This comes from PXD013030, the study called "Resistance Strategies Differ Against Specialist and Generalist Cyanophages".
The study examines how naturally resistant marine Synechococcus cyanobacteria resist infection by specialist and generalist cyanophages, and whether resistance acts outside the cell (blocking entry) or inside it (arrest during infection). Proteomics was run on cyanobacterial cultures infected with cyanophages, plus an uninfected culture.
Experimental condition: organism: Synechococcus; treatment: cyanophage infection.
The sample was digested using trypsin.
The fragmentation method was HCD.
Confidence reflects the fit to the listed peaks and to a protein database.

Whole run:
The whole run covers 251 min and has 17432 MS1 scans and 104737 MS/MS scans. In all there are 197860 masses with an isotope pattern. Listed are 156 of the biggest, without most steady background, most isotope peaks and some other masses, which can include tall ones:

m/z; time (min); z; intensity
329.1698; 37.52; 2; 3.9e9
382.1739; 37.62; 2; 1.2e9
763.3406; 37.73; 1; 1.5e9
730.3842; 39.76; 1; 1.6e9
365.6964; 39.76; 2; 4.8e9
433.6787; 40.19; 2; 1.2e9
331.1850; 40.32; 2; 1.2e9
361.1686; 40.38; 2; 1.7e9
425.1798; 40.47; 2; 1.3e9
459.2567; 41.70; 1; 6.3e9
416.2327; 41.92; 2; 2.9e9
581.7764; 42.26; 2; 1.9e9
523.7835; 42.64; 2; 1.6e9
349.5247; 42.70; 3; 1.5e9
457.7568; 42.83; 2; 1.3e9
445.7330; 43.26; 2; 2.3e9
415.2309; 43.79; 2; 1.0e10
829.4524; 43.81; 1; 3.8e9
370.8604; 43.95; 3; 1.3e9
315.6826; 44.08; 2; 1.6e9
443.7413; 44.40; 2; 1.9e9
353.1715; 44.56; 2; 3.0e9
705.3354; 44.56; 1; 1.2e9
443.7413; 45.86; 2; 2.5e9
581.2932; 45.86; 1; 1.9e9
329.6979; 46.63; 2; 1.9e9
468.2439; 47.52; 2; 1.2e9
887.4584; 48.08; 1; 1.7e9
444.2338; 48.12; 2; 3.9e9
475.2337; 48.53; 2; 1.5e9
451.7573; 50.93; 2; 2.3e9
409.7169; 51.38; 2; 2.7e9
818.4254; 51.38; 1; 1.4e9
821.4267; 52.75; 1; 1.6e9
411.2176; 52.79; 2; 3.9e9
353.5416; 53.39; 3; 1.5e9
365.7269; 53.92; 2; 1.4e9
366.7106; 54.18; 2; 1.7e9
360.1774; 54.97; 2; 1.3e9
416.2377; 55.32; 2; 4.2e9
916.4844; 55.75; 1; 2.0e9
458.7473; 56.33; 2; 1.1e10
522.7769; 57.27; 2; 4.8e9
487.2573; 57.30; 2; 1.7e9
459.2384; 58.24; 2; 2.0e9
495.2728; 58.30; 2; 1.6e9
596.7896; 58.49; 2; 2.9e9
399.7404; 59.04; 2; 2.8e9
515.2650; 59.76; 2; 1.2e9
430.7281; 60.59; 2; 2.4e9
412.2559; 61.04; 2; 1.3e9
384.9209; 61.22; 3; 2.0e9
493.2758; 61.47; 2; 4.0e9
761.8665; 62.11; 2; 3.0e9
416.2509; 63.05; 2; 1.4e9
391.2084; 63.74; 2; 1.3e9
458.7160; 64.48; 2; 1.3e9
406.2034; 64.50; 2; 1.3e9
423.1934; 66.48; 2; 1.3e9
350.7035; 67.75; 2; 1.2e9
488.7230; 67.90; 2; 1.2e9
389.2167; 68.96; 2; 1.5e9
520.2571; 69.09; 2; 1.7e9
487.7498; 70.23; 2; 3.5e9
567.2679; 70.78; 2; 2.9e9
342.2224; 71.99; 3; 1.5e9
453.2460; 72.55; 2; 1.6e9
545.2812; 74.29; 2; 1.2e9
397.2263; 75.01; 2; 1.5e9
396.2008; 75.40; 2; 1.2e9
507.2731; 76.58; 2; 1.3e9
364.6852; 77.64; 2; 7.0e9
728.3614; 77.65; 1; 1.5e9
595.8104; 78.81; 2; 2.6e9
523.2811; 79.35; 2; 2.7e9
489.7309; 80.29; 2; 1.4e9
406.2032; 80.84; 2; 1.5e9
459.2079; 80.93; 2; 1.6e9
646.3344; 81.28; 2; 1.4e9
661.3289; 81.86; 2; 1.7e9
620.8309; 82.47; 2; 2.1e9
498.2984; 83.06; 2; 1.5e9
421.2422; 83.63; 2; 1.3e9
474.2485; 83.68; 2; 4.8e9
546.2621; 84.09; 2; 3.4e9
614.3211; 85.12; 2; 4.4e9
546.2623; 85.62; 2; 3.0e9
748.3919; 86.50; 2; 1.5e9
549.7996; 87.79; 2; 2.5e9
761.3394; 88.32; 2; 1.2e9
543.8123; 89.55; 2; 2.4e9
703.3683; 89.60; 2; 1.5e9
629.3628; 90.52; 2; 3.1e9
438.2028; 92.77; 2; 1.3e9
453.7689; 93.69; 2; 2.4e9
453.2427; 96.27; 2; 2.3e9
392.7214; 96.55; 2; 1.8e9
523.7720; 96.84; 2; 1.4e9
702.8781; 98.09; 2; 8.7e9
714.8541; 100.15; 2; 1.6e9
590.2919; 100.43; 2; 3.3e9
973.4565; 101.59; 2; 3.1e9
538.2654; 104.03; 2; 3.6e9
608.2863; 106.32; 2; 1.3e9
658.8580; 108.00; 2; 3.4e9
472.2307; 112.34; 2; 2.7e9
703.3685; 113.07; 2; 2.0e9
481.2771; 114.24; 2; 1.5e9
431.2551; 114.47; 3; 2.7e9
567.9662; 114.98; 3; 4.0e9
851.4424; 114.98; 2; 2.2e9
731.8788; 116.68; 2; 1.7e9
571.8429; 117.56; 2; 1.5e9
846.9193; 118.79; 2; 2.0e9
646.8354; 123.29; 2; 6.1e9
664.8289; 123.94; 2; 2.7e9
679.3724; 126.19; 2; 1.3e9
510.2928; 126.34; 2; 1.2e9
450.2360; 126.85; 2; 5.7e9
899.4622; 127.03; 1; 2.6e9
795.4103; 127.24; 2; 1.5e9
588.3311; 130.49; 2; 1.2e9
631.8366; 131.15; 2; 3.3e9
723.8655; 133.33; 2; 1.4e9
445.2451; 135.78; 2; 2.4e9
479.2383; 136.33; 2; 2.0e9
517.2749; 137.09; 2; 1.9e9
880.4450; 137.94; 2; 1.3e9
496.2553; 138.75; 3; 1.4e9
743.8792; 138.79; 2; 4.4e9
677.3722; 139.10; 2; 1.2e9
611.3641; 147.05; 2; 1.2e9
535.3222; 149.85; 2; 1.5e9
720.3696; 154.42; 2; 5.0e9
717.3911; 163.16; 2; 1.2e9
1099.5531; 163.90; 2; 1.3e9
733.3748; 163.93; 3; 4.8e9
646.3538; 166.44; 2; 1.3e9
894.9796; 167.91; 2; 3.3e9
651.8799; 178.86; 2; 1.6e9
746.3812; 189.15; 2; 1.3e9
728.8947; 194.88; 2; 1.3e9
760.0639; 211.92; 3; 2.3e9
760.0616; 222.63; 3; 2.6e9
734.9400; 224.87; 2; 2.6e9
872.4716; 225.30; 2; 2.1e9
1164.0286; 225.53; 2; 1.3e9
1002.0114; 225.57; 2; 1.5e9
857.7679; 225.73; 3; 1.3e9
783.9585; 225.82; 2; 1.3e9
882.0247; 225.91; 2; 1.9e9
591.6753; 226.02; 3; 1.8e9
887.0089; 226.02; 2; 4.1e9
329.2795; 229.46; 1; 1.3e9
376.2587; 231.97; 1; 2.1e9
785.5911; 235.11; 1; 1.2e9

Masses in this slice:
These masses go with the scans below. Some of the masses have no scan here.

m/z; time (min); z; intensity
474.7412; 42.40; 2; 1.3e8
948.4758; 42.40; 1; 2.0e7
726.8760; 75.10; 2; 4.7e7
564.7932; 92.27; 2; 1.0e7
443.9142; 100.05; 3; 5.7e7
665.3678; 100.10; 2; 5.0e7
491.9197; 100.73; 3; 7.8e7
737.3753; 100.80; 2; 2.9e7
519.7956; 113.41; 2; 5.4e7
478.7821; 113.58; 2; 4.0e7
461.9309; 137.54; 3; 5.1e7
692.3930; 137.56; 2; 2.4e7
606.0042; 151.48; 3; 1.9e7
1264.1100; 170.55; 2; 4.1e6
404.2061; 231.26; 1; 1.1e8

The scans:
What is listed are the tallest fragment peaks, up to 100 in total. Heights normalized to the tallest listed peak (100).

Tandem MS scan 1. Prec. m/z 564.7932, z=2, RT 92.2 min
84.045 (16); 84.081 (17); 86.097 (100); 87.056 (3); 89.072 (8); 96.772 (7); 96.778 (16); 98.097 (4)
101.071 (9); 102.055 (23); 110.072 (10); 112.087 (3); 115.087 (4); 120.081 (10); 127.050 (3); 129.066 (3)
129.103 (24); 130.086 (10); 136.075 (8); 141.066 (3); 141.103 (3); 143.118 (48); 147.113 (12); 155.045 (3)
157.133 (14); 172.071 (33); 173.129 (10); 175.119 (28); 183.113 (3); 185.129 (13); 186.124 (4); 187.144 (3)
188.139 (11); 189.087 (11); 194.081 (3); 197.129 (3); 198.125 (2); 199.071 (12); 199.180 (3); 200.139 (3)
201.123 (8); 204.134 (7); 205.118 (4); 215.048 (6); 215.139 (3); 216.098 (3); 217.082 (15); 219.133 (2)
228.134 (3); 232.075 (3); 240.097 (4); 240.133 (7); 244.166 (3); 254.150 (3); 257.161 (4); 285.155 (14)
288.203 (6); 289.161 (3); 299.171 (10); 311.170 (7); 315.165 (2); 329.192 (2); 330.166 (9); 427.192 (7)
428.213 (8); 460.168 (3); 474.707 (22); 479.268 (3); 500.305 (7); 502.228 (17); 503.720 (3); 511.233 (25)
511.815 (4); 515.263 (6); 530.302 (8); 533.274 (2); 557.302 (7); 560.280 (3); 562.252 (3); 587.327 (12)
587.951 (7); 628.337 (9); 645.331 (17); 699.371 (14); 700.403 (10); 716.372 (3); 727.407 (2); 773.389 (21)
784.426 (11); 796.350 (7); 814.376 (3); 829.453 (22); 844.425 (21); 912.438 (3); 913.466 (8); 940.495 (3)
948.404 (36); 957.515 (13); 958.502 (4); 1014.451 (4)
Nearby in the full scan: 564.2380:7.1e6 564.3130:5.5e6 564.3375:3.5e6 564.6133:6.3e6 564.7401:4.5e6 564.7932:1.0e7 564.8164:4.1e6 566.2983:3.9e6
Top hit: GNLAQDLQNR (secure, 99%)
Assignments: [(86.097, "L/I immonium"), (172.071, "b2"), (175.119, "y1"), (773.389, "y6"), (844.425, "y7"), (645.331, "y5"), (84.045, "Q-17 immonium"), (285.155, "b3"), (957.515, "y8"), (299.171, "internal NLA"), (101.071, "Q immonium"), (530.302, "y4"), (428.213, "internal LAQD"), (257.161, "a3"), (289.161, "y2"), (112.087, "R-17 immonium"), (155.045, "b2-17"), (87.056, "N immonium")]

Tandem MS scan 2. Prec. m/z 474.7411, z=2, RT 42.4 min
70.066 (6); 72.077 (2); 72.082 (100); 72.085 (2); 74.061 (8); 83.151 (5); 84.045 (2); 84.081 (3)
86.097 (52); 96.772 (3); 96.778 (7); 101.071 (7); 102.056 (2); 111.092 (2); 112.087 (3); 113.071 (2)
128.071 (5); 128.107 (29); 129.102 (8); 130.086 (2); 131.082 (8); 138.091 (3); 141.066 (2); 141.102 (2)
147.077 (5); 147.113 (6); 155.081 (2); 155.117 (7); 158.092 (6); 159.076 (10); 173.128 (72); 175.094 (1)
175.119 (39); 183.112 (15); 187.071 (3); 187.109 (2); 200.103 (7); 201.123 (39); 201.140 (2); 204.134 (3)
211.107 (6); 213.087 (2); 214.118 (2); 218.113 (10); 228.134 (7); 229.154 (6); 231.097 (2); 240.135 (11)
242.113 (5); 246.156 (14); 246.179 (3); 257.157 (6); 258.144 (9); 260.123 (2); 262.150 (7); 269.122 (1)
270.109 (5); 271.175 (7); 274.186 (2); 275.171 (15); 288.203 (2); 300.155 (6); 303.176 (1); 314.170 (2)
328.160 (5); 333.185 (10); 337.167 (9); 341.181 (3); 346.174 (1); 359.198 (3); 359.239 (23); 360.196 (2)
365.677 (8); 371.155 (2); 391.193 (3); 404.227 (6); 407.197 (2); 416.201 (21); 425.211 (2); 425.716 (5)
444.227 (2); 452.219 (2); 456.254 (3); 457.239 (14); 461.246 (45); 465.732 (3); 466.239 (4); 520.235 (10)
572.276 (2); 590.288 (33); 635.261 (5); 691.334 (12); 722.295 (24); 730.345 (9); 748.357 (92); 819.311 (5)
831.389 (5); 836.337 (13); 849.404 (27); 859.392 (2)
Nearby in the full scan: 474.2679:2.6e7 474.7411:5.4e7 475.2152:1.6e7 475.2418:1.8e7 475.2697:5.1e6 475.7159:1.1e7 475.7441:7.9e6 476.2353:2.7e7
Top hit: VTGTEGASAR (secure, 99%)
Assignments: [(72.082, "V immonium"), (748.357, "y8"), (173.128, "a2"), (461.246, "y5"), (201.123, "b2"), (175.119, "y1"), (590.288, "y6"), (849.404, "y9"), (416.201, "y9-18^2"), (183.112, "b2-18"), (246.156, "y2"), (691.334, "y7"), (240.135, "b3-18"), (333.185, "y3"), (159.076, "internal TG"), (258.144, "b3"), (730.345, "y8-18"), (337.167, "y7-18^2"), (365.677, "y8-18^2"), (74.061, "T immonium"), (131.082, "internal TG-28"), (158.092, "y1-17"), (404.227, "y4"), (831.389, "y9-18"), (242.113, "internal TGT-18"), (359.198, "b4"), (187.071, "internal EG"), (112.087, "R-17 immonium"), (341.181, "b4-18"), (465.732, "p-18^2"), (260.123, "internal TGT"), (84.045, "E-18 immonium"), (102.056, "E immonium"), (572.276, "y6-18"), (213.087, "internal TE-18"), (425.211, "y9^2"), (444.227, "y5-17"), (231.097, "internal TE"), (141.066, "internal TG-18"), (346.174, "y7^2")]

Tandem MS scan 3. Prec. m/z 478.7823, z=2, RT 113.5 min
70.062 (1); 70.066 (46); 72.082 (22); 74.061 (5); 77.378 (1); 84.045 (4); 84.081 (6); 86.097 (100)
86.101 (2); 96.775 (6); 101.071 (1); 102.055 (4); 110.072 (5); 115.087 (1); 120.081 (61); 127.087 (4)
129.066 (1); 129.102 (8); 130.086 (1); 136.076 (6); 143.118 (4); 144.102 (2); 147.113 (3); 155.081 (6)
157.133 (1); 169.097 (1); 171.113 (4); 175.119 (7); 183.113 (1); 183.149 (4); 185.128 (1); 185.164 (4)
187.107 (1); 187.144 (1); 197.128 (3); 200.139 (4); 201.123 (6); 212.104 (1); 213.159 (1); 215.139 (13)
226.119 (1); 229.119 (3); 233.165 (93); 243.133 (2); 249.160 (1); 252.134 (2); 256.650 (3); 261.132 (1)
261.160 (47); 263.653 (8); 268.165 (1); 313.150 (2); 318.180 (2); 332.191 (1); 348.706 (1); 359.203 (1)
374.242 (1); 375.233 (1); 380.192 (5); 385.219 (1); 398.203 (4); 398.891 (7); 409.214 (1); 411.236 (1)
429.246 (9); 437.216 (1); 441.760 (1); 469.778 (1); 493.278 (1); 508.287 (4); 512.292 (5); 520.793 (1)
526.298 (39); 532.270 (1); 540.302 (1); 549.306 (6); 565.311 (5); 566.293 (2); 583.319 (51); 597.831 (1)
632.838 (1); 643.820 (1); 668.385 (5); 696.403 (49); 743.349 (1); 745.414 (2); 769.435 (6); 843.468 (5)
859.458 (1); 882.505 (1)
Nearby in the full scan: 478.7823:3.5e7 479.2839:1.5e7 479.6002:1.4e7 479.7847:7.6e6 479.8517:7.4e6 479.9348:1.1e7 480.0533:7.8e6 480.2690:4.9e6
Top hit: LFIGPPGAGK (probable, 90%)
Assignments: [(86.097, "L/I immonium"), (233.165, "a2"), (120.081, "F immonium"), (583.319, "y7"), (696.403, "y8"), (261.160, "b2"), (70.066, "P immonium"), (526.298, "y6"), (429.246, "y5"), (129.102, "y1-18"), (263.653, "y6^2"), (84.081, "K-17 immonium"), (155.081, "internal GP"), (380.192, "internal PPGAG"), (843.468, "y9"), (127.087, "internal GP-28"), (143.118, "internal IG-28"), (171.113, "internal IG"), (147.113, "y1"), (318.180, "internal FIG"), (566.293, "y7-17"), (252.134, "internal GPP"), (129.066, "internal GA"), (226.119, "internal PGA"), (130.086, "y1-17"), (469.778, "p-18^2"), (101.071, "internal GA-28"), (348.706, "y8^2"), (268.165, "internal IGP"), (187.107, "y2-17"), (332.191, "y4"), (374.242, "b3")]

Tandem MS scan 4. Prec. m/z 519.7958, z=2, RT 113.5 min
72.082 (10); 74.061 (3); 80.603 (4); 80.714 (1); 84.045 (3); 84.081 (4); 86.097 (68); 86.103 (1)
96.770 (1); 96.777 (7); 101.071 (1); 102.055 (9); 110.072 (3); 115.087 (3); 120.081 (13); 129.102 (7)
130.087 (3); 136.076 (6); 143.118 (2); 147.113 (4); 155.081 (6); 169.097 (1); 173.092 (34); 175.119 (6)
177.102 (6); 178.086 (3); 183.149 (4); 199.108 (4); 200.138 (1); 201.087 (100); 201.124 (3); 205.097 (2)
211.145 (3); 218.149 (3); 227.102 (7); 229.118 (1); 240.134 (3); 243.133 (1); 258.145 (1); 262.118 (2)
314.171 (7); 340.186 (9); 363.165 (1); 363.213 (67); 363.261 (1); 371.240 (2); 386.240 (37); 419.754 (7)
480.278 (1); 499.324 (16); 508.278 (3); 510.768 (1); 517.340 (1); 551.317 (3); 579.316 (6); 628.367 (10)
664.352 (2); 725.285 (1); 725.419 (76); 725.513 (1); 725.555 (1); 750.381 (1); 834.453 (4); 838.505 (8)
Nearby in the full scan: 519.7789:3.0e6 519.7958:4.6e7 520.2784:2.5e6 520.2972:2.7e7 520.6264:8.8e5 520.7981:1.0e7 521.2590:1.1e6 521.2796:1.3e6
Top hit: AELPELPAAK (secure, 99%)
Assignments: [(201.087, "b2"), (725.419, "y7"), (86.097, "L/I immonium"), (363.213, "y7^2"), (386.240, "y4"), (173.092, "a2"), (499.324, "y5"), (628.367, "y6"), (102.055, "E immonium"), (340.186, "internal ELP"), (838.505, "y8"), (227.102, "internal PE"), (314.171, "b3"), (419.754, "y8^2"), (129.102, "y1-18"), (579.316, "internal PELPAA"), (147.113, "y1"), (183.149, "internal LP-28"), (84.081, "K-17 immonium"), (199.108, "internal PE-28"), (201.124, "y2-17"), (240.134, "internal PAA"), (84.045, "E-18 immonium"), (130.087, "y1-17"), (218.149, "y2"), (508.278, "internal PELPA"), (211.145, "internal LP"), (169.097, "internal PA"), (200.138, "y2-18"), (243.133, "internal EL")]

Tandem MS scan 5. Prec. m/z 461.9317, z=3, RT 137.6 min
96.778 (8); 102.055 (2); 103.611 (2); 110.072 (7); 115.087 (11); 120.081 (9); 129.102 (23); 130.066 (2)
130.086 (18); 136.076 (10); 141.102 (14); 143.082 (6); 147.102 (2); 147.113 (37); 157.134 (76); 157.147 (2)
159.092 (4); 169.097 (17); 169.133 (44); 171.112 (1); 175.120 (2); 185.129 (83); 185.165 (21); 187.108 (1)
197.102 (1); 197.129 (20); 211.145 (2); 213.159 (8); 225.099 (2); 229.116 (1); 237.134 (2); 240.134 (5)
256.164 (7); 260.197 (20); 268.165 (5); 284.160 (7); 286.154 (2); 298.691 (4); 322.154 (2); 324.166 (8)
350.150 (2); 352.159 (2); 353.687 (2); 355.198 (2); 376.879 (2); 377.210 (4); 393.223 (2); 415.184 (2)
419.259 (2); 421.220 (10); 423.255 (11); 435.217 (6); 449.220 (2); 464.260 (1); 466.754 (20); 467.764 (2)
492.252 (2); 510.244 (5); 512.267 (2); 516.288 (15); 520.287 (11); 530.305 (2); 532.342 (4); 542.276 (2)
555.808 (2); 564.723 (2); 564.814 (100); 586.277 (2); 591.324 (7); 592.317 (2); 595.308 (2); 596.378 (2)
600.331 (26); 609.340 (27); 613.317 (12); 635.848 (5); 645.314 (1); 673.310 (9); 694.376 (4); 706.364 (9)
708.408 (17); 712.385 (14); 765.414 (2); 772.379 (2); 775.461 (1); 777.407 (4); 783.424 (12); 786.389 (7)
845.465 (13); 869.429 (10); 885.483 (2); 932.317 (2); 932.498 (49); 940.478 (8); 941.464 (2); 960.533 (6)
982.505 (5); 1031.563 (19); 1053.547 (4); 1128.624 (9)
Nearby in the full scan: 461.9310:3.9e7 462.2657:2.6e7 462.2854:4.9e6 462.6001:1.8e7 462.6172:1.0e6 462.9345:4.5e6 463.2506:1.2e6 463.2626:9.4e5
Top hit: LAAPVSHVWYLK (secure, 99%)
Assignments: [(564.814, "y9^2"), (185.129, "b2"), (157.134, "a2"), (932.498, "y7"), (169.133, "internal PV-28"), (147.113, "y1"), (609.340, "y4"), (600.331, "y10^2"), (129.102, "y1-18"), (260.197, "y2"), (466.754, "y7^2"), (197.129, "internal PV"), (1031.563, "y8"), (130.086, "y1-17"), (708.408, "y5"), (169.097, "internal AP"), (516.288, "y8^2"), (141.102, "internal AP-28"), (845.465, "y6"), (520.287, "internal PVSHV"), (115.087, "internal AA-28"), (421.220, "internal PVSH"), (136.076, "Y immonium"), (1128.624, "y9"), (706.364, "internal PVSHVW"), (324.166, "internal VSH"), (256.164, "b3"), (110.072, "H immonium"), (284.160, "internal PVS"), (591.324, "y10-18^2"), (143.082, "internal AA"), (635.848, "y11^2"), (240.134, "internal AAP"), (268.165, "internal APV"), (510.244, "internal SHVW"), (159.092, "W immonium"), (237.134, "internal HV"), (592.317, "y4-17"), (225.099, "internal SH"), (555.808, "y9-18^2"), (376.879, "y9^3"), (350.150, "internal WY"), (449.220, "internal VWY"), (286.154, "internal VW"), (322.154, "internal WY-28"), (586.277, "internal HVWY"), (355.198, "internal APVS"), (187.108, "internal VS"), (197.102, "internal SH-28")]

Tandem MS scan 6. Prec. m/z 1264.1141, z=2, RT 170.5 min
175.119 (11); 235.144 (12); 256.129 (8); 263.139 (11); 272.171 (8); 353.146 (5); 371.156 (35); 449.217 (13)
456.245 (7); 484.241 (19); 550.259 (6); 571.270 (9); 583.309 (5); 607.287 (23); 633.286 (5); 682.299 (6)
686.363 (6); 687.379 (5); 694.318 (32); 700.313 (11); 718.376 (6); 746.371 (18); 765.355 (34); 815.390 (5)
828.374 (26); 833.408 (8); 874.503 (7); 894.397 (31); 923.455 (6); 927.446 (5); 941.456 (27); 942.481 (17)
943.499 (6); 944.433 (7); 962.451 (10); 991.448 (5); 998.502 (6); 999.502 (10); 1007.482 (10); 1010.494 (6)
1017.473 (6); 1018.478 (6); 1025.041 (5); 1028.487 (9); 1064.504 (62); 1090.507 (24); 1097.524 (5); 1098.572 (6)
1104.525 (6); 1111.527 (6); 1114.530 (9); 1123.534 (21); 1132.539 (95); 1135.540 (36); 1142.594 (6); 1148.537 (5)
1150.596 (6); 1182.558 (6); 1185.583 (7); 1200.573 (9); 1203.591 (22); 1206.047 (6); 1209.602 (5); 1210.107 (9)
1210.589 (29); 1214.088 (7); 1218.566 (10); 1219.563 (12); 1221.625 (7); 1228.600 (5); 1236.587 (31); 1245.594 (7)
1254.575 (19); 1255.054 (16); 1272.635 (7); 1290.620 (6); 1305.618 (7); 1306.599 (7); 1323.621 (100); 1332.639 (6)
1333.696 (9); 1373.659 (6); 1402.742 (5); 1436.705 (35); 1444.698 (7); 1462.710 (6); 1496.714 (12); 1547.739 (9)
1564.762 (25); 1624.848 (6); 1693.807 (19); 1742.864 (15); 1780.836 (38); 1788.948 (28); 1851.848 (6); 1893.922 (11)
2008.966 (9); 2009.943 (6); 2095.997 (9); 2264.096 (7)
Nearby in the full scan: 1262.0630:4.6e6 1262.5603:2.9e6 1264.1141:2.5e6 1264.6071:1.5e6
Top hit: VYPAADLSEQ[Deamidated]ISTAGKEASGTGNMK with an M+1 precursor (uncertain, 55%) or VYPAADLSEQISTAGKEASGTGNMK with an M+2 precursor (outside chance, 30%)
Either deamidation, or the instrument picked a heavier isotope.
Assignments (first sequence): [(1132.539, "y23^2"), (765.355, "y8"), (694.318, "y7"), (894.397, "y9"), (607.287, "y6"), (1123.534, "y23-18^2"), (449.217, "y4"), (235.144, "a2"), (263.139, "b2"), (2095.997, "y21")]

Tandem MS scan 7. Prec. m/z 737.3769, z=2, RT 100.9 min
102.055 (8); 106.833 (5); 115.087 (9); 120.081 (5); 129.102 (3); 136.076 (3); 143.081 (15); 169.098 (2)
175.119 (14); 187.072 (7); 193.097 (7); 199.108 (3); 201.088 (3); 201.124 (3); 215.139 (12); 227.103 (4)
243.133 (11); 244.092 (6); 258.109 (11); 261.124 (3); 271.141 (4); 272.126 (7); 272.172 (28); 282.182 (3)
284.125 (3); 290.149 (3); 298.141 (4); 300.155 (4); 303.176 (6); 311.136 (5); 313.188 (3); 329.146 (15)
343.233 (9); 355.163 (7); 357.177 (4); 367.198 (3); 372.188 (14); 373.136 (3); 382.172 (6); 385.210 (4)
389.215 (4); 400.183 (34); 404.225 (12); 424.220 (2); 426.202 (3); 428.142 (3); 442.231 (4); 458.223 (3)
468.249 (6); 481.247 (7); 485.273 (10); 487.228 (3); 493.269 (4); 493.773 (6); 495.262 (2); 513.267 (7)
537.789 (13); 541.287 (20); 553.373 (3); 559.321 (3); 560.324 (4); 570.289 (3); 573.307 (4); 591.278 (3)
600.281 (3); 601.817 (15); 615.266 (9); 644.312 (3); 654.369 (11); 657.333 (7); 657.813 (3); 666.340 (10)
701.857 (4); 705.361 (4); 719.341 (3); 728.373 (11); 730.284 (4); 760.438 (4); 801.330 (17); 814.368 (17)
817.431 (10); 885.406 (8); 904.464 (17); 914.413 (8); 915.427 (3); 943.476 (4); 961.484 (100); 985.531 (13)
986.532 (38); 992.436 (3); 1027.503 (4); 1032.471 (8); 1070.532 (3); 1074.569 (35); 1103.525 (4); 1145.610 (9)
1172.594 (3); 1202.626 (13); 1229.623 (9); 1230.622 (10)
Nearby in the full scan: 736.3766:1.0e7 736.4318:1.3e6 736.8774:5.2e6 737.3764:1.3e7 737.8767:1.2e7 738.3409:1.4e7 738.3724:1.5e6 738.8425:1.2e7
Top hit: AAEGAIGSYIHTGAR (secure, 99%)
Assignments: [(961.484, "y9"), (1074.569, "y10"), (400.183, "b5"), (541.287, "y5"), (904.464, "y8"), (329.146, "b4"), (601.817, "y12^2"), (143.081, "b2"), (372.188, "a5"), (175.119, "y1"), (537.789, "y10^2"), (1202.626, "y12"), (404.225, "y4"), (728.373, "p-18^2"), (654.369, "y6"), (258.109, "internal AEG"), (817.431, "y7"), (485.273, "a6"), (666.340, "y13^2"), (115.087, "a2"), (1145.610, "y11"), (102.055, "E immonium"), (481.247, "y9^2"), (187.072, "internal EG"), (513.267, "b6"), (272.126, "b3"), (303.176, "y3"), (382.172, "b5-18"), (311.136, "b4-18"), (701.857, "y14^2"), (943.476, "y9-18"), (573.307, "y11^2"), (1070.532, "b11"), (201.088, "internal AE"), (136.076, "Y immonium"), (570.289, "b7"), (495.262, "b6-18")]

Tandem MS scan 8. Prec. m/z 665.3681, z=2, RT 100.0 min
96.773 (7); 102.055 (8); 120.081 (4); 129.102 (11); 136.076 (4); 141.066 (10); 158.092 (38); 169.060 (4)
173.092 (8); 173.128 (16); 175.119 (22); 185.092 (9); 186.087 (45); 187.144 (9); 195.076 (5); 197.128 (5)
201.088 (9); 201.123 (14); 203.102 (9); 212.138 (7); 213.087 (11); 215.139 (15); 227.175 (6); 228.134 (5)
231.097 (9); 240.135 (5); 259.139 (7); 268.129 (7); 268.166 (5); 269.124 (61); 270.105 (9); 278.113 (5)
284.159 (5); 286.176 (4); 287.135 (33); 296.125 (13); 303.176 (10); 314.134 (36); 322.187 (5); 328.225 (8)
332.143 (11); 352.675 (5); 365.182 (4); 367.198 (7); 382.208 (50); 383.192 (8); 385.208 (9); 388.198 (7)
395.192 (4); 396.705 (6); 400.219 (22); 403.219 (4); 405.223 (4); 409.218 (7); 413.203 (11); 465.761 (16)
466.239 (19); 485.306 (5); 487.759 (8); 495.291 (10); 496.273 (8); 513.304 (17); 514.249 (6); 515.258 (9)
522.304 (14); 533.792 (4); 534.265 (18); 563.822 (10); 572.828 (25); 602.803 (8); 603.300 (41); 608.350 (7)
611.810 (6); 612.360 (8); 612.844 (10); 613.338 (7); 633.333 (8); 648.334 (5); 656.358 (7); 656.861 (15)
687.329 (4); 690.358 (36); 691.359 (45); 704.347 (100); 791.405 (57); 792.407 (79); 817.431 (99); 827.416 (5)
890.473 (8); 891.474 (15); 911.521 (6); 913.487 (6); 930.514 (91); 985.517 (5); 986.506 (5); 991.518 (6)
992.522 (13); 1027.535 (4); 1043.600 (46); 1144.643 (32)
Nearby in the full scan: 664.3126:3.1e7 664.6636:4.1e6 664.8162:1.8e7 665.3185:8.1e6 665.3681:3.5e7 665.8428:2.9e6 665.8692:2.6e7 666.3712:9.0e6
Top hit: NATLLITHYQR (probable, 95%)
Assignments: [(704.347, "y5"), (817.431, "y6"), (930.514, "y7"), (269.124, "b3-18"), (382.208, "b4-18"), (1043.600, "y8"), (186.087, "b2"), (603.300, "y4"), (158.092, "a2"), (287.135, "b3"), (1144.643, "y9"), (572.828, "y9^2"), (400.219, "b4"), (175.119, "y1"), (466.239, "y3"), (513.304, "b5"), (465.761, "y7^2"), (215.139, "internal TL"), (522.304, "y8^2"), (303.176, "y2"), (563.822, "y9-18^2"), (495.291, "b5-18"), (515.258, "internal ITHY"), (187.144, "internal TL-28"), (270.105, "b3-17"), (383.192, "b4-17"), (173.092, "internal AT"), (496.273, "b5-17"), (328.225, "internal TLL"), (608.350, "y10^2"), (656.358, "p-18^2"), (259.139, "a3"), (409.218, "y6^2"), (913.487, "y7-17"), (227.175, "internal LL"), (268.166, "internal ATL-18"), (485.306, "a5"), (197.128, "internal TL-18"), (352.675, "y5^2"), (169.060, "b2-17"), (286.176, "internal ATL"), (136.076, "Y immonium")]

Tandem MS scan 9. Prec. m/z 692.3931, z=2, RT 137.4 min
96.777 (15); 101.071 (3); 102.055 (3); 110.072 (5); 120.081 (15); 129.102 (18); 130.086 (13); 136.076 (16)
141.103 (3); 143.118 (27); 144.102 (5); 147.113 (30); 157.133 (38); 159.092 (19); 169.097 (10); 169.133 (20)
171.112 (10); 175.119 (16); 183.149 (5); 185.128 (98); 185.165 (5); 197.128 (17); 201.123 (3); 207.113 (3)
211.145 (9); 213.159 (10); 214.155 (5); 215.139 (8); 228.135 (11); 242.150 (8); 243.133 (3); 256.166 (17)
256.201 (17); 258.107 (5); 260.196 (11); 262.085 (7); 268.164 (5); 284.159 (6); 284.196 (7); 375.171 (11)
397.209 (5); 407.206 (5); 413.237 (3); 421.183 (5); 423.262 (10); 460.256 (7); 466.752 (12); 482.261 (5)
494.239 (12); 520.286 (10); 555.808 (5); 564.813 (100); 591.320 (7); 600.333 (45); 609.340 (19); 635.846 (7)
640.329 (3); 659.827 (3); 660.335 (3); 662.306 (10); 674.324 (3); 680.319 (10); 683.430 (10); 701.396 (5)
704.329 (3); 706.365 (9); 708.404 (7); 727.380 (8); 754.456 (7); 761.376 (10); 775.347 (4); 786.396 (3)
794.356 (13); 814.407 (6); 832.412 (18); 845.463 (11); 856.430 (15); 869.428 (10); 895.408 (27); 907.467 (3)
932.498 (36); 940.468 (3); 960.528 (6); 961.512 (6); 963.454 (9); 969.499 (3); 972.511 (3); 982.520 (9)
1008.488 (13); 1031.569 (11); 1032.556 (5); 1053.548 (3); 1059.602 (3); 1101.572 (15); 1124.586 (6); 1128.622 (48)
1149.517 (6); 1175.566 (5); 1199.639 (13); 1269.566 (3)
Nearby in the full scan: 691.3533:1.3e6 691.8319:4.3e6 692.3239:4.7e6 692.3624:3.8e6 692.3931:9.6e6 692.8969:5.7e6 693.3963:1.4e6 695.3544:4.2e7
Same neutral mass as scan 5, at another charge and at about the same time. Recurring here: that scan's y6, y7, y7^2, y8, y9, y9^2, y10^2 and y11^2.
Top hit: LAAPVSHVWYLK (secure, 99%)
Assignments: [(564.813, "y9^2"), (185.128, "b2"), (1128.622, "y9"), (600.333, "y10^2"), (157.133, "a2"), (932.498, "y7"), (147.113, "y1"), (169.133, "internal PV-28"), (609.340, "y4"), (159.092, "W immonium"), (129.102, "y1-18"), (256.166, "b3"), (197.128, "internal PV"), (136.076, "Y immonium"), (130.086, "y1-17"), (466.752, "y7^2"), (845.463, "y6"), (260.196, "y2"), (1031.569, "y8"), (169.097, "internal AP"), (423.262, "y3"), (520.286, "internal PVSHV"), (706.365, "internal PVSHVW"), (708.404, "y5"), (635.846, "y11^2"), (591.320, "y10-18^2"), (1124.586, "b10"), (961.512, "b9"), (284.159, "internal PVS"), (1032.556, "y8 13C"), (110.072, "H immonium"), (268.164, "internal APV"), (555.808, "y9-18^2"), (141.103, "internal AP-28")]

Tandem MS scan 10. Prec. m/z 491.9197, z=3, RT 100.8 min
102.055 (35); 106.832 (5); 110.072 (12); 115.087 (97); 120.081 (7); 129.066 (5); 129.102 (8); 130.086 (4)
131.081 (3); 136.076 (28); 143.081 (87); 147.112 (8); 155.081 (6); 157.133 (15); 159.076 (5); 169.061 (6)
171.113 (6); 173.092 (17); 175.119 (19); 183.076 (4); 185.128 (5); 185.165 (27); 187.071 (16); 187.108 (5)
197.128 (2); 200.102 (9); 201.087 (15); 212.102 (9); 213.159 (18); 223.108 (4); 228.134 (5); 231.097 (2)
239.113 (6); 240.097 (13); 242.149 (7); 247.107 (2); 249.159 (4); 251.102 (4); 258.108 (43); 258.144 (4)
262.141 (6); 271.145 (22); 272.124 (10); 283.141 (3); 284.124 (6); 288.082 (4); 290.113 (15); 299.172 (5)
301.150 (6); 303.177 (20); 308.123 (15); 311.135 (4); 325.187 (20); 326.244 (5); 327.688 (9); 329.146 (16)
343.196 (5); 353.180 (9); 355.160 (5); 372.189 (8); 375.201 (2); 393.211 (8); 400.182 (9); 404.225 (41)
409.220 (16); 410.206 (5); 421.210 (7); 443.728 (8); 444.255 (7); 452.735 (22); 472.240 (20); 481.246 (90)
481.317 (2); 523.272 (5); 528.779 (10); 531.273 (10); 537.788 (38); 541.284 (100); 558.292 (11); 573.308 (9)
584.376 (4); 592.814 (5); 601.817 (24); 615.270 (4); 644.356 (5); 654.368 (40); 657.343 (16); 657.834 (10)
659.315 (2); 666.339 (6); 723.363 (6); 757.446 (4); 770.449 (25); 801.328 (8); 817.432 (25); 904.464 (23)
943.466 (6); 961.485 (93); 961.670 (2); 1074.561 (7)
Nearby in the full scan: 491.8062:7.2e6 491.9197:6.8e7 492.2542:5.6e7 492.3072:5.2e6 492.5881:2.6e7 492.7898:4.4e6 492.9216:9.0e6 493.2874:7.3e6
The same neutral mass as scan 7, in a different charge state and at about the same time. Shared peaks include scan 7's y8, y9, y9^2, y10, y10^2, y11^2, y12^2 and y13^2.
Top hit: AAEGAIGSYIHTGAR (secure, 99%)
Assignments: [(541.284, "y5"), (115.087, "a2"), (961.485, "y9"), (481.246, "y9^2"), (143.081, "b2"), (258.108, "internal AEG"), (404.225, "y4"), (654.368, "y6"), (537.788, "y10^2"), (102.055, "E immonium"), (136.076, "Y immonium"), (817.432, "y7"), (601.817, "y12^2"), (904.464, "y8"), (271.145, "y5^2"), (452.735, "y8^2"), (303.177, "y3"), (472.240, "y9-18^2"), (175.119, "y1"), (173.092, "internal AE-28"), (187.071, "internal EG"), (329.146, "b4"), (409.220, "y7^2"), (290.113, "internal GSY-18"), (201.087, "internal AE"), (157.133, "internal AI-28"), (308.123, "internal GSY"), (240.097, "internal AEG-18"), (110.072, "H immonium"), (272.124, "b3"), (528.779, "y10-18^2"), (400.182, "b5"), (327.688, "y6^2"), (573.308, "y11^2"), (372.189, "a5"), (443.728, "y8-18^2"), (242.149, "internal GAI"), (421.210, "internal IGSY"), (1074.561, "y10"), (301.150, "a4"), (666.339, "y13^2"), (943.466, "y9-18"), (169.061, "internal EG-18"), (171.113, "internal IG"), (262.141, "y5-18^2"), (239.113, "internal HT"), (592.814, "y12-18^2"), (159.076, "internal TG"), (299.172, "internal GAIG"), (129.066, "internal GA"), (185.128, "internal AI"), (523.272, "y5-18"), (311.135, "b4-18"), (223.108, "internal SY-28"), (251.102, "internal SY"), (258.144, "internal IGS"), (183.076, "internal AE-18"), (131.081, "internal TG-28")]

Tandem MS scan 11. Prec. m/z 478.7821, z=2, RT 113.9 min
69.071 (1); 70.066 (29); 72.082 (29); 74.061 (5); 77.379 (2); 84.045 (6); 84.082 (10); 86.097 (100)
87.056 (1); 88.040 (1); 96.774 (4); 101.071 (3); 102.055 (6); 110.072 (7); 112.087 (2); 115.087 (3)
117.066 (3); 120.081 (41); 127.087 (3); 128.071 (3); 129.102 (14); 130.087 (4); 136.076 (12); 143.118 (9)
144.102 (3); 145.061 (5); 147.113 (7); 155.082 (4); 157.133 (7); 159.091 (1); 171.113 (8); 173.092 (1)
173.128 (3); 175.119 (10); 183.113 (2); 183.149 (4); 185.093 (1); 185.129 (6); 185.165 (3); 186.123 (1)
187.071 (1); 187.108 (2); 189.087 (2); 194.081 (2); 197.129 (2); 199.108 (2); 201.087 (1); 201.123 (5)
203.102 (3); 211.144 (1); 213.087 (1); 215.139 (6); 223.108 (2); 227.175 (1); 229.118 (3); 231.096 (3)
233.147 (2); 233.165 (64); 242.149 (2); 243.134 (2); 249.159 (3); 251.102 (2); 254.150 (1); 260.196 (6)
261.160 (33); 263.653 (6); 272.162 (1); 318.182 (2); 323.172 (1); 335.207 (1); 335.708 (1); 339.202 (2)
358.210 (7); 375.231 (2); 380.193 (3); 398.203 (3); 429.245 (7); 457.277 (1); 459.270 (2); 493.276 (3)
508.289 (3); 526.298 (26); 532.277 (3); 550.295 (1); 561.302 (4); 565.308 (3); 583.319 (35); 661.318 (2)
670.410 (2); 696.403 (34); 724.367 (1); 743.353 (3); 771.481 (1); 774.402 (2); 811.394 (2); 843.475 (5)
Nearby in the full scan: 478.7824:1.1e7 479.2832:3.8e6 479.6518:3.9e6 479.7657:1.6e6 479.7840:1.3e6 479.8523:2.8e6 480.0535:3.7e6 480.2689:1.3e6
Same precursor as scan 3 and at about the same time. Recurring here: scan 3's b2, y1, y5, y6, y6^2, y7, y8 and y9.
Top hit: LFIGPPGAGK (probable, 90%)
Assignments: [(86.097, "L/I immonium"), (233.165, "a2"), (120.081, "F immonium"), (583.319, "y7"), (696.403, "y8"), (261.160, "b2"), (70.066, "P immonium"), (526.298, "y6"), (129.102, "y1-18"), (84.082, "K-17 immonium"), (143.118, "internal IG-28"), (171.113, "internal IG"), (147.113, "y1"), (429.245, "y5"), (263.653, "y6^2"), (843.475, "y9"), (155.082, "internal GP"), (130.087, "y1-17"), (380.193, "internal PPGAG"), (127.087, "internal GP-28"), (187.108, "y2-17"), (318.182, "internal FIG"), (186.123, "y2-18"), (323.172, "internal PPGA")]

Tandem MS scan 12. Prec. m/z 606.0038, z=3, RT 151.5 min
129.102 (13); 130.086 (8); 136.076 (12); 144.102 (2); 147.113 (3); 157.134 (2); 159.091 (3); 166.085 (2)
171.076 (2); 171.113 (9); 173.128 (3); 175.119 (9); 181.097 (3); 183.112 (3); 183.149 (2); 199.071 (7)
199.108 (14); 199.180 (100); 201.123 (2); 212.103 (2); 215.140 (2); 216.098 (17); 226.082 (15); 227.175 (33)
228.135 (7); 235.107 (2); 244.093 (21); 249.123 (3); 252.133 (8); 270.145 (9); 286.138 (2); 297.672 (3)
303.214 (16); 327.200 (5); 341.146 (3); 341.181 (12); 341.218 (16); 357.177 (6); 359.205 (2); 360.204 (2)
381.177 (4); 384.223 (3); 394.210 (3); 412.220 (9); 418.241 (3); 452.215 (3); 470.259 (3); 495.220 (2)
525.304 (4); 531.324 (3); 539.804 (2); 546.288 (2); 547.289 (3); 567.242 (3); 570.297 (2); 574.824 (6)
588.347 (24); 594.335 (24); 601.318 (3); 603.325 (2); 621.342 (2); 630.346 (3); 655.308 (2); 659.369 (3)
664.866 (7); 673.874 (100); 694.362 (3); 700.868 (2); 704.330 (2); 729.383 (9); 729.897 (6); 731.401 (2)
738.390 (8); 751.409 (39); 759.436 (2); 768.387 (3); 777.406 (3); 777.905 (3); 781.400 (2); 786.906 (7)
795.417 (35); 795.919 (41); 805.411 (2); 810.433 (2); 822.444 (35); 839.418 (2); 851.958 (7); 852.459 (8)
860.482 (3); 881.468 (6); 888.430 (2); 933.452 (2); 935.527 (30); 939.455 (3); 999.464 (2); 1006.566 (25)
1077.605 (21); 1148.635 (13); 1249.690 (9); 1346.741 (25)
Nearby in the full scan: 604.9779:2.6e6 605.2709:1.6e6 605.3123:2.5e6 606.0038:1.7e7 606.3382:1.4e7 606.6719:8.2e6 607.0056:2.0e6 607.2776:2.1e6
Top hit: IINEPTAAALAYGLDRK (secure, 99%)
Assignments: [(673.874, "y13^2"), (199.180, "a2"), (795.919, "y15^2 13C"), (751.409, "y6"), (795.417, "y15^2"), (822.444, "y7"), (227.175, "b2"), (935.527, "y8"), (1006.566, "y9"), (1346.741, "y13"), (588.347, "y5"), (244.093, "internal NE"), (1077.605, "y10"), (216.098, "internal NE-28"), (341.218, "b3"), (303.214, "y2"), (226.082, "internal NE-18"), (199.108, "internal PT"), (1148.635, "y11"), (129.102, "y1-18"), (136.076, "Y immonium"), (341.181, "internal PTAA"), (1249.690, "y12"), (412.220, "internal PTAAA"), (171.113, "internal GL"), (729.383, "y14-18^2"), (270.145, "internal PTA"), (738.390, "y14^2"), (252.133, "internal PTA-18"), (130.086, "y1-17"), (852.459, "y16^2 13C"), (228.135, "internal IN"), (786.906, "y15-17^2"), (664.866, "y13-18^2"), (851.958, "y16^2"), (881.468, "b9"), (357.177, "internal INE"), (729.897, "y14-18^2 13C"), (574.824, "y11^2"), (327.200, "internal AAAL"), (525.304, "internal PTAAAL"), (181.097, "internal PT-18"), (470.259, "b4"), (418.241, "y3"), (531.324, "y4"), (341.146, "internal NEP"), (147.113, "y1"), (810.433, "b8"), (235.107, "internal AY"), (286.138, "internal GLD")]

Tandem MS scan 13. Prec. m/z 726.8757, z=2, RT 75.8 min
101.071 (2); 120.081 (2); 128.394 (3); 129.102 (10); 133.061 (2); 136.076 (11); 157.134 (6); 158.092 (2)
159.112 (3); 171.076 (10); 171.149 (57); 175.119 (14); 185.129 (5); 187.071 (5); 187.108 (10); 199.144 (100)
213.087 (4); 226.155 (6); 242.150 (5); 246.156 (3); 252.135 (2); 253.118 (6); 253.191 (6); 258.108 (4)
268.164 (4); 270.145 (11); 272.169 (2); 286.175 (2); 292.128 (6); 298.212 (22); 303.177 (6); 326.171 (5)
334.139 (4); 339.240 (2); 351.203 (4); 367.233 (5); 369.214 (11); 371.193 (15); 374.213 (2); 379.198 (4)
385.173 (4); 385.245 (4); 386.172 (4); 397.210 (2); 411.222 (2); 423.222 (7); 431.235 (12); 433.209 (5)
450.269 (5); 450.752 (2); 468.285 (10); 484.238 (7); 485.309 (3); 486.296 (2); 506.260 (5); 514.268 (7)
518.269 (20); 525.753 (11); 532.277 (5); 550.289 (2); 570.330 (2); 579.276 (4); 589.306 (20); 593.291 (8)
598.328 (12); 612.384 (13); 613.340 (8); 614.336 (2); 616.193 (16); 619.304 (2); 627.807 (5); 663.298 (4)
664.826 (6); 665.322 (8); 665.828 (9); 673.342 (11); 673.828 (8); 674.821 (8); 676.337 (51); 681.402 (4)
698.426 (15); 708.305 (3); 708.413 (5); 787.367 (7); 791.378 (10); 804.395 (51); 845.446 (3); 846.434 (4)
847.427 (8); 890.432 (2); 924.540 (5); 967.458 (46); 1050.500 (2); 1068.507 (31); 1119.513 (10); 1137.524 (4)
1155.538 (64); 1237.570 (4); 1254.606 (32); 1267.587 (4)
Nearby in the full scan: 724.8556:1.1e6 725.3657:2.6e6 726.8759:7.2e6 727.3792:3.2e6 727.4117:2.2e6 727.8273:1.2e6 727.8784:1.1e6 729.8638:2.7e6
Top hit: VVVSTYQSASGAGAR (secure, 99%)
Assignments: [(199.144, "b2"), (1155.538, "y12"), (171.149, "a2"), (676.337, "y8"), (804.395, "y9"), (967.458, "y10"), (1254.606, "y13"), (1068.507, "y11"), (298.212, "b3"), (518.269, "y6"), (589.306, "y7"), (175.119, "y1"), (431.235, "y5"), (525.753, "y11-18^2"), (136.076, "Y immonium"), (468.285, "b5-18"), (187.108, "internal VS"), (847.427, "b8-17"), (484.238, "y10^2"), (787.367, "y9-17"), (303.177, "y3"), (292.128, "internal YQ"), (627.807, "y13^2"), (367.233, "b4-18"), (385.245, "b4"), (846.434, "b8-18"), (1137.524, "y12-18"), (268.164, "internal VVS-18"), (1237.570, "y13-17"), (246.156, "y2"), (159.112, "internal VS-28"), (374.213, "y4"), (158.092, "y1-17"), (286.175, "internal VVS"), (486.296, "b5"), (1050.500, "y11-18"), (101.071, "Q immonium")]

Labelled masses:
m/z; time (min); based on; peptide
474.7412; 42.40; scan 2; VTGTEGASAR
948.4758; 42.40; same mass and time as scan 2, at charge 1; VTGTEGASAR
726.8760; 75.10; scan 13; VVVSTYQSASGAGAR
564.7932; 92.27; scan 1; GNLAQDLQNR
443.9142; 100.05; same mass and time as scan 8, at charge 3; NATLLITHYQR
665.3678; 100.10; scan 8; NATLLITHYQR
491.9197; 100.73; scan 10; AAEGAIGSYIHTGAR
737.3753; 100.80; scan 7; AAEGAIGSYIHTGAR
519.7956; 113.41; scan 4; AELPELPAAK
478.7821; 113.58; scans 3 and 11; LFIGPPGAGK
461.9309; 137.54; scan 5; LAAPVSHVWYLK
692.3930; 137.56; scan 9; LAAPVSHVWYLK
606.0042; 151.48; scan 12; IINEPTAAALAYGLDRK
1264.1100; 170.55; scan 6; VYPAADLSEQ[Deamidated]ISTAGKEASGTGNMK with an M+1 precursor (uncertain)
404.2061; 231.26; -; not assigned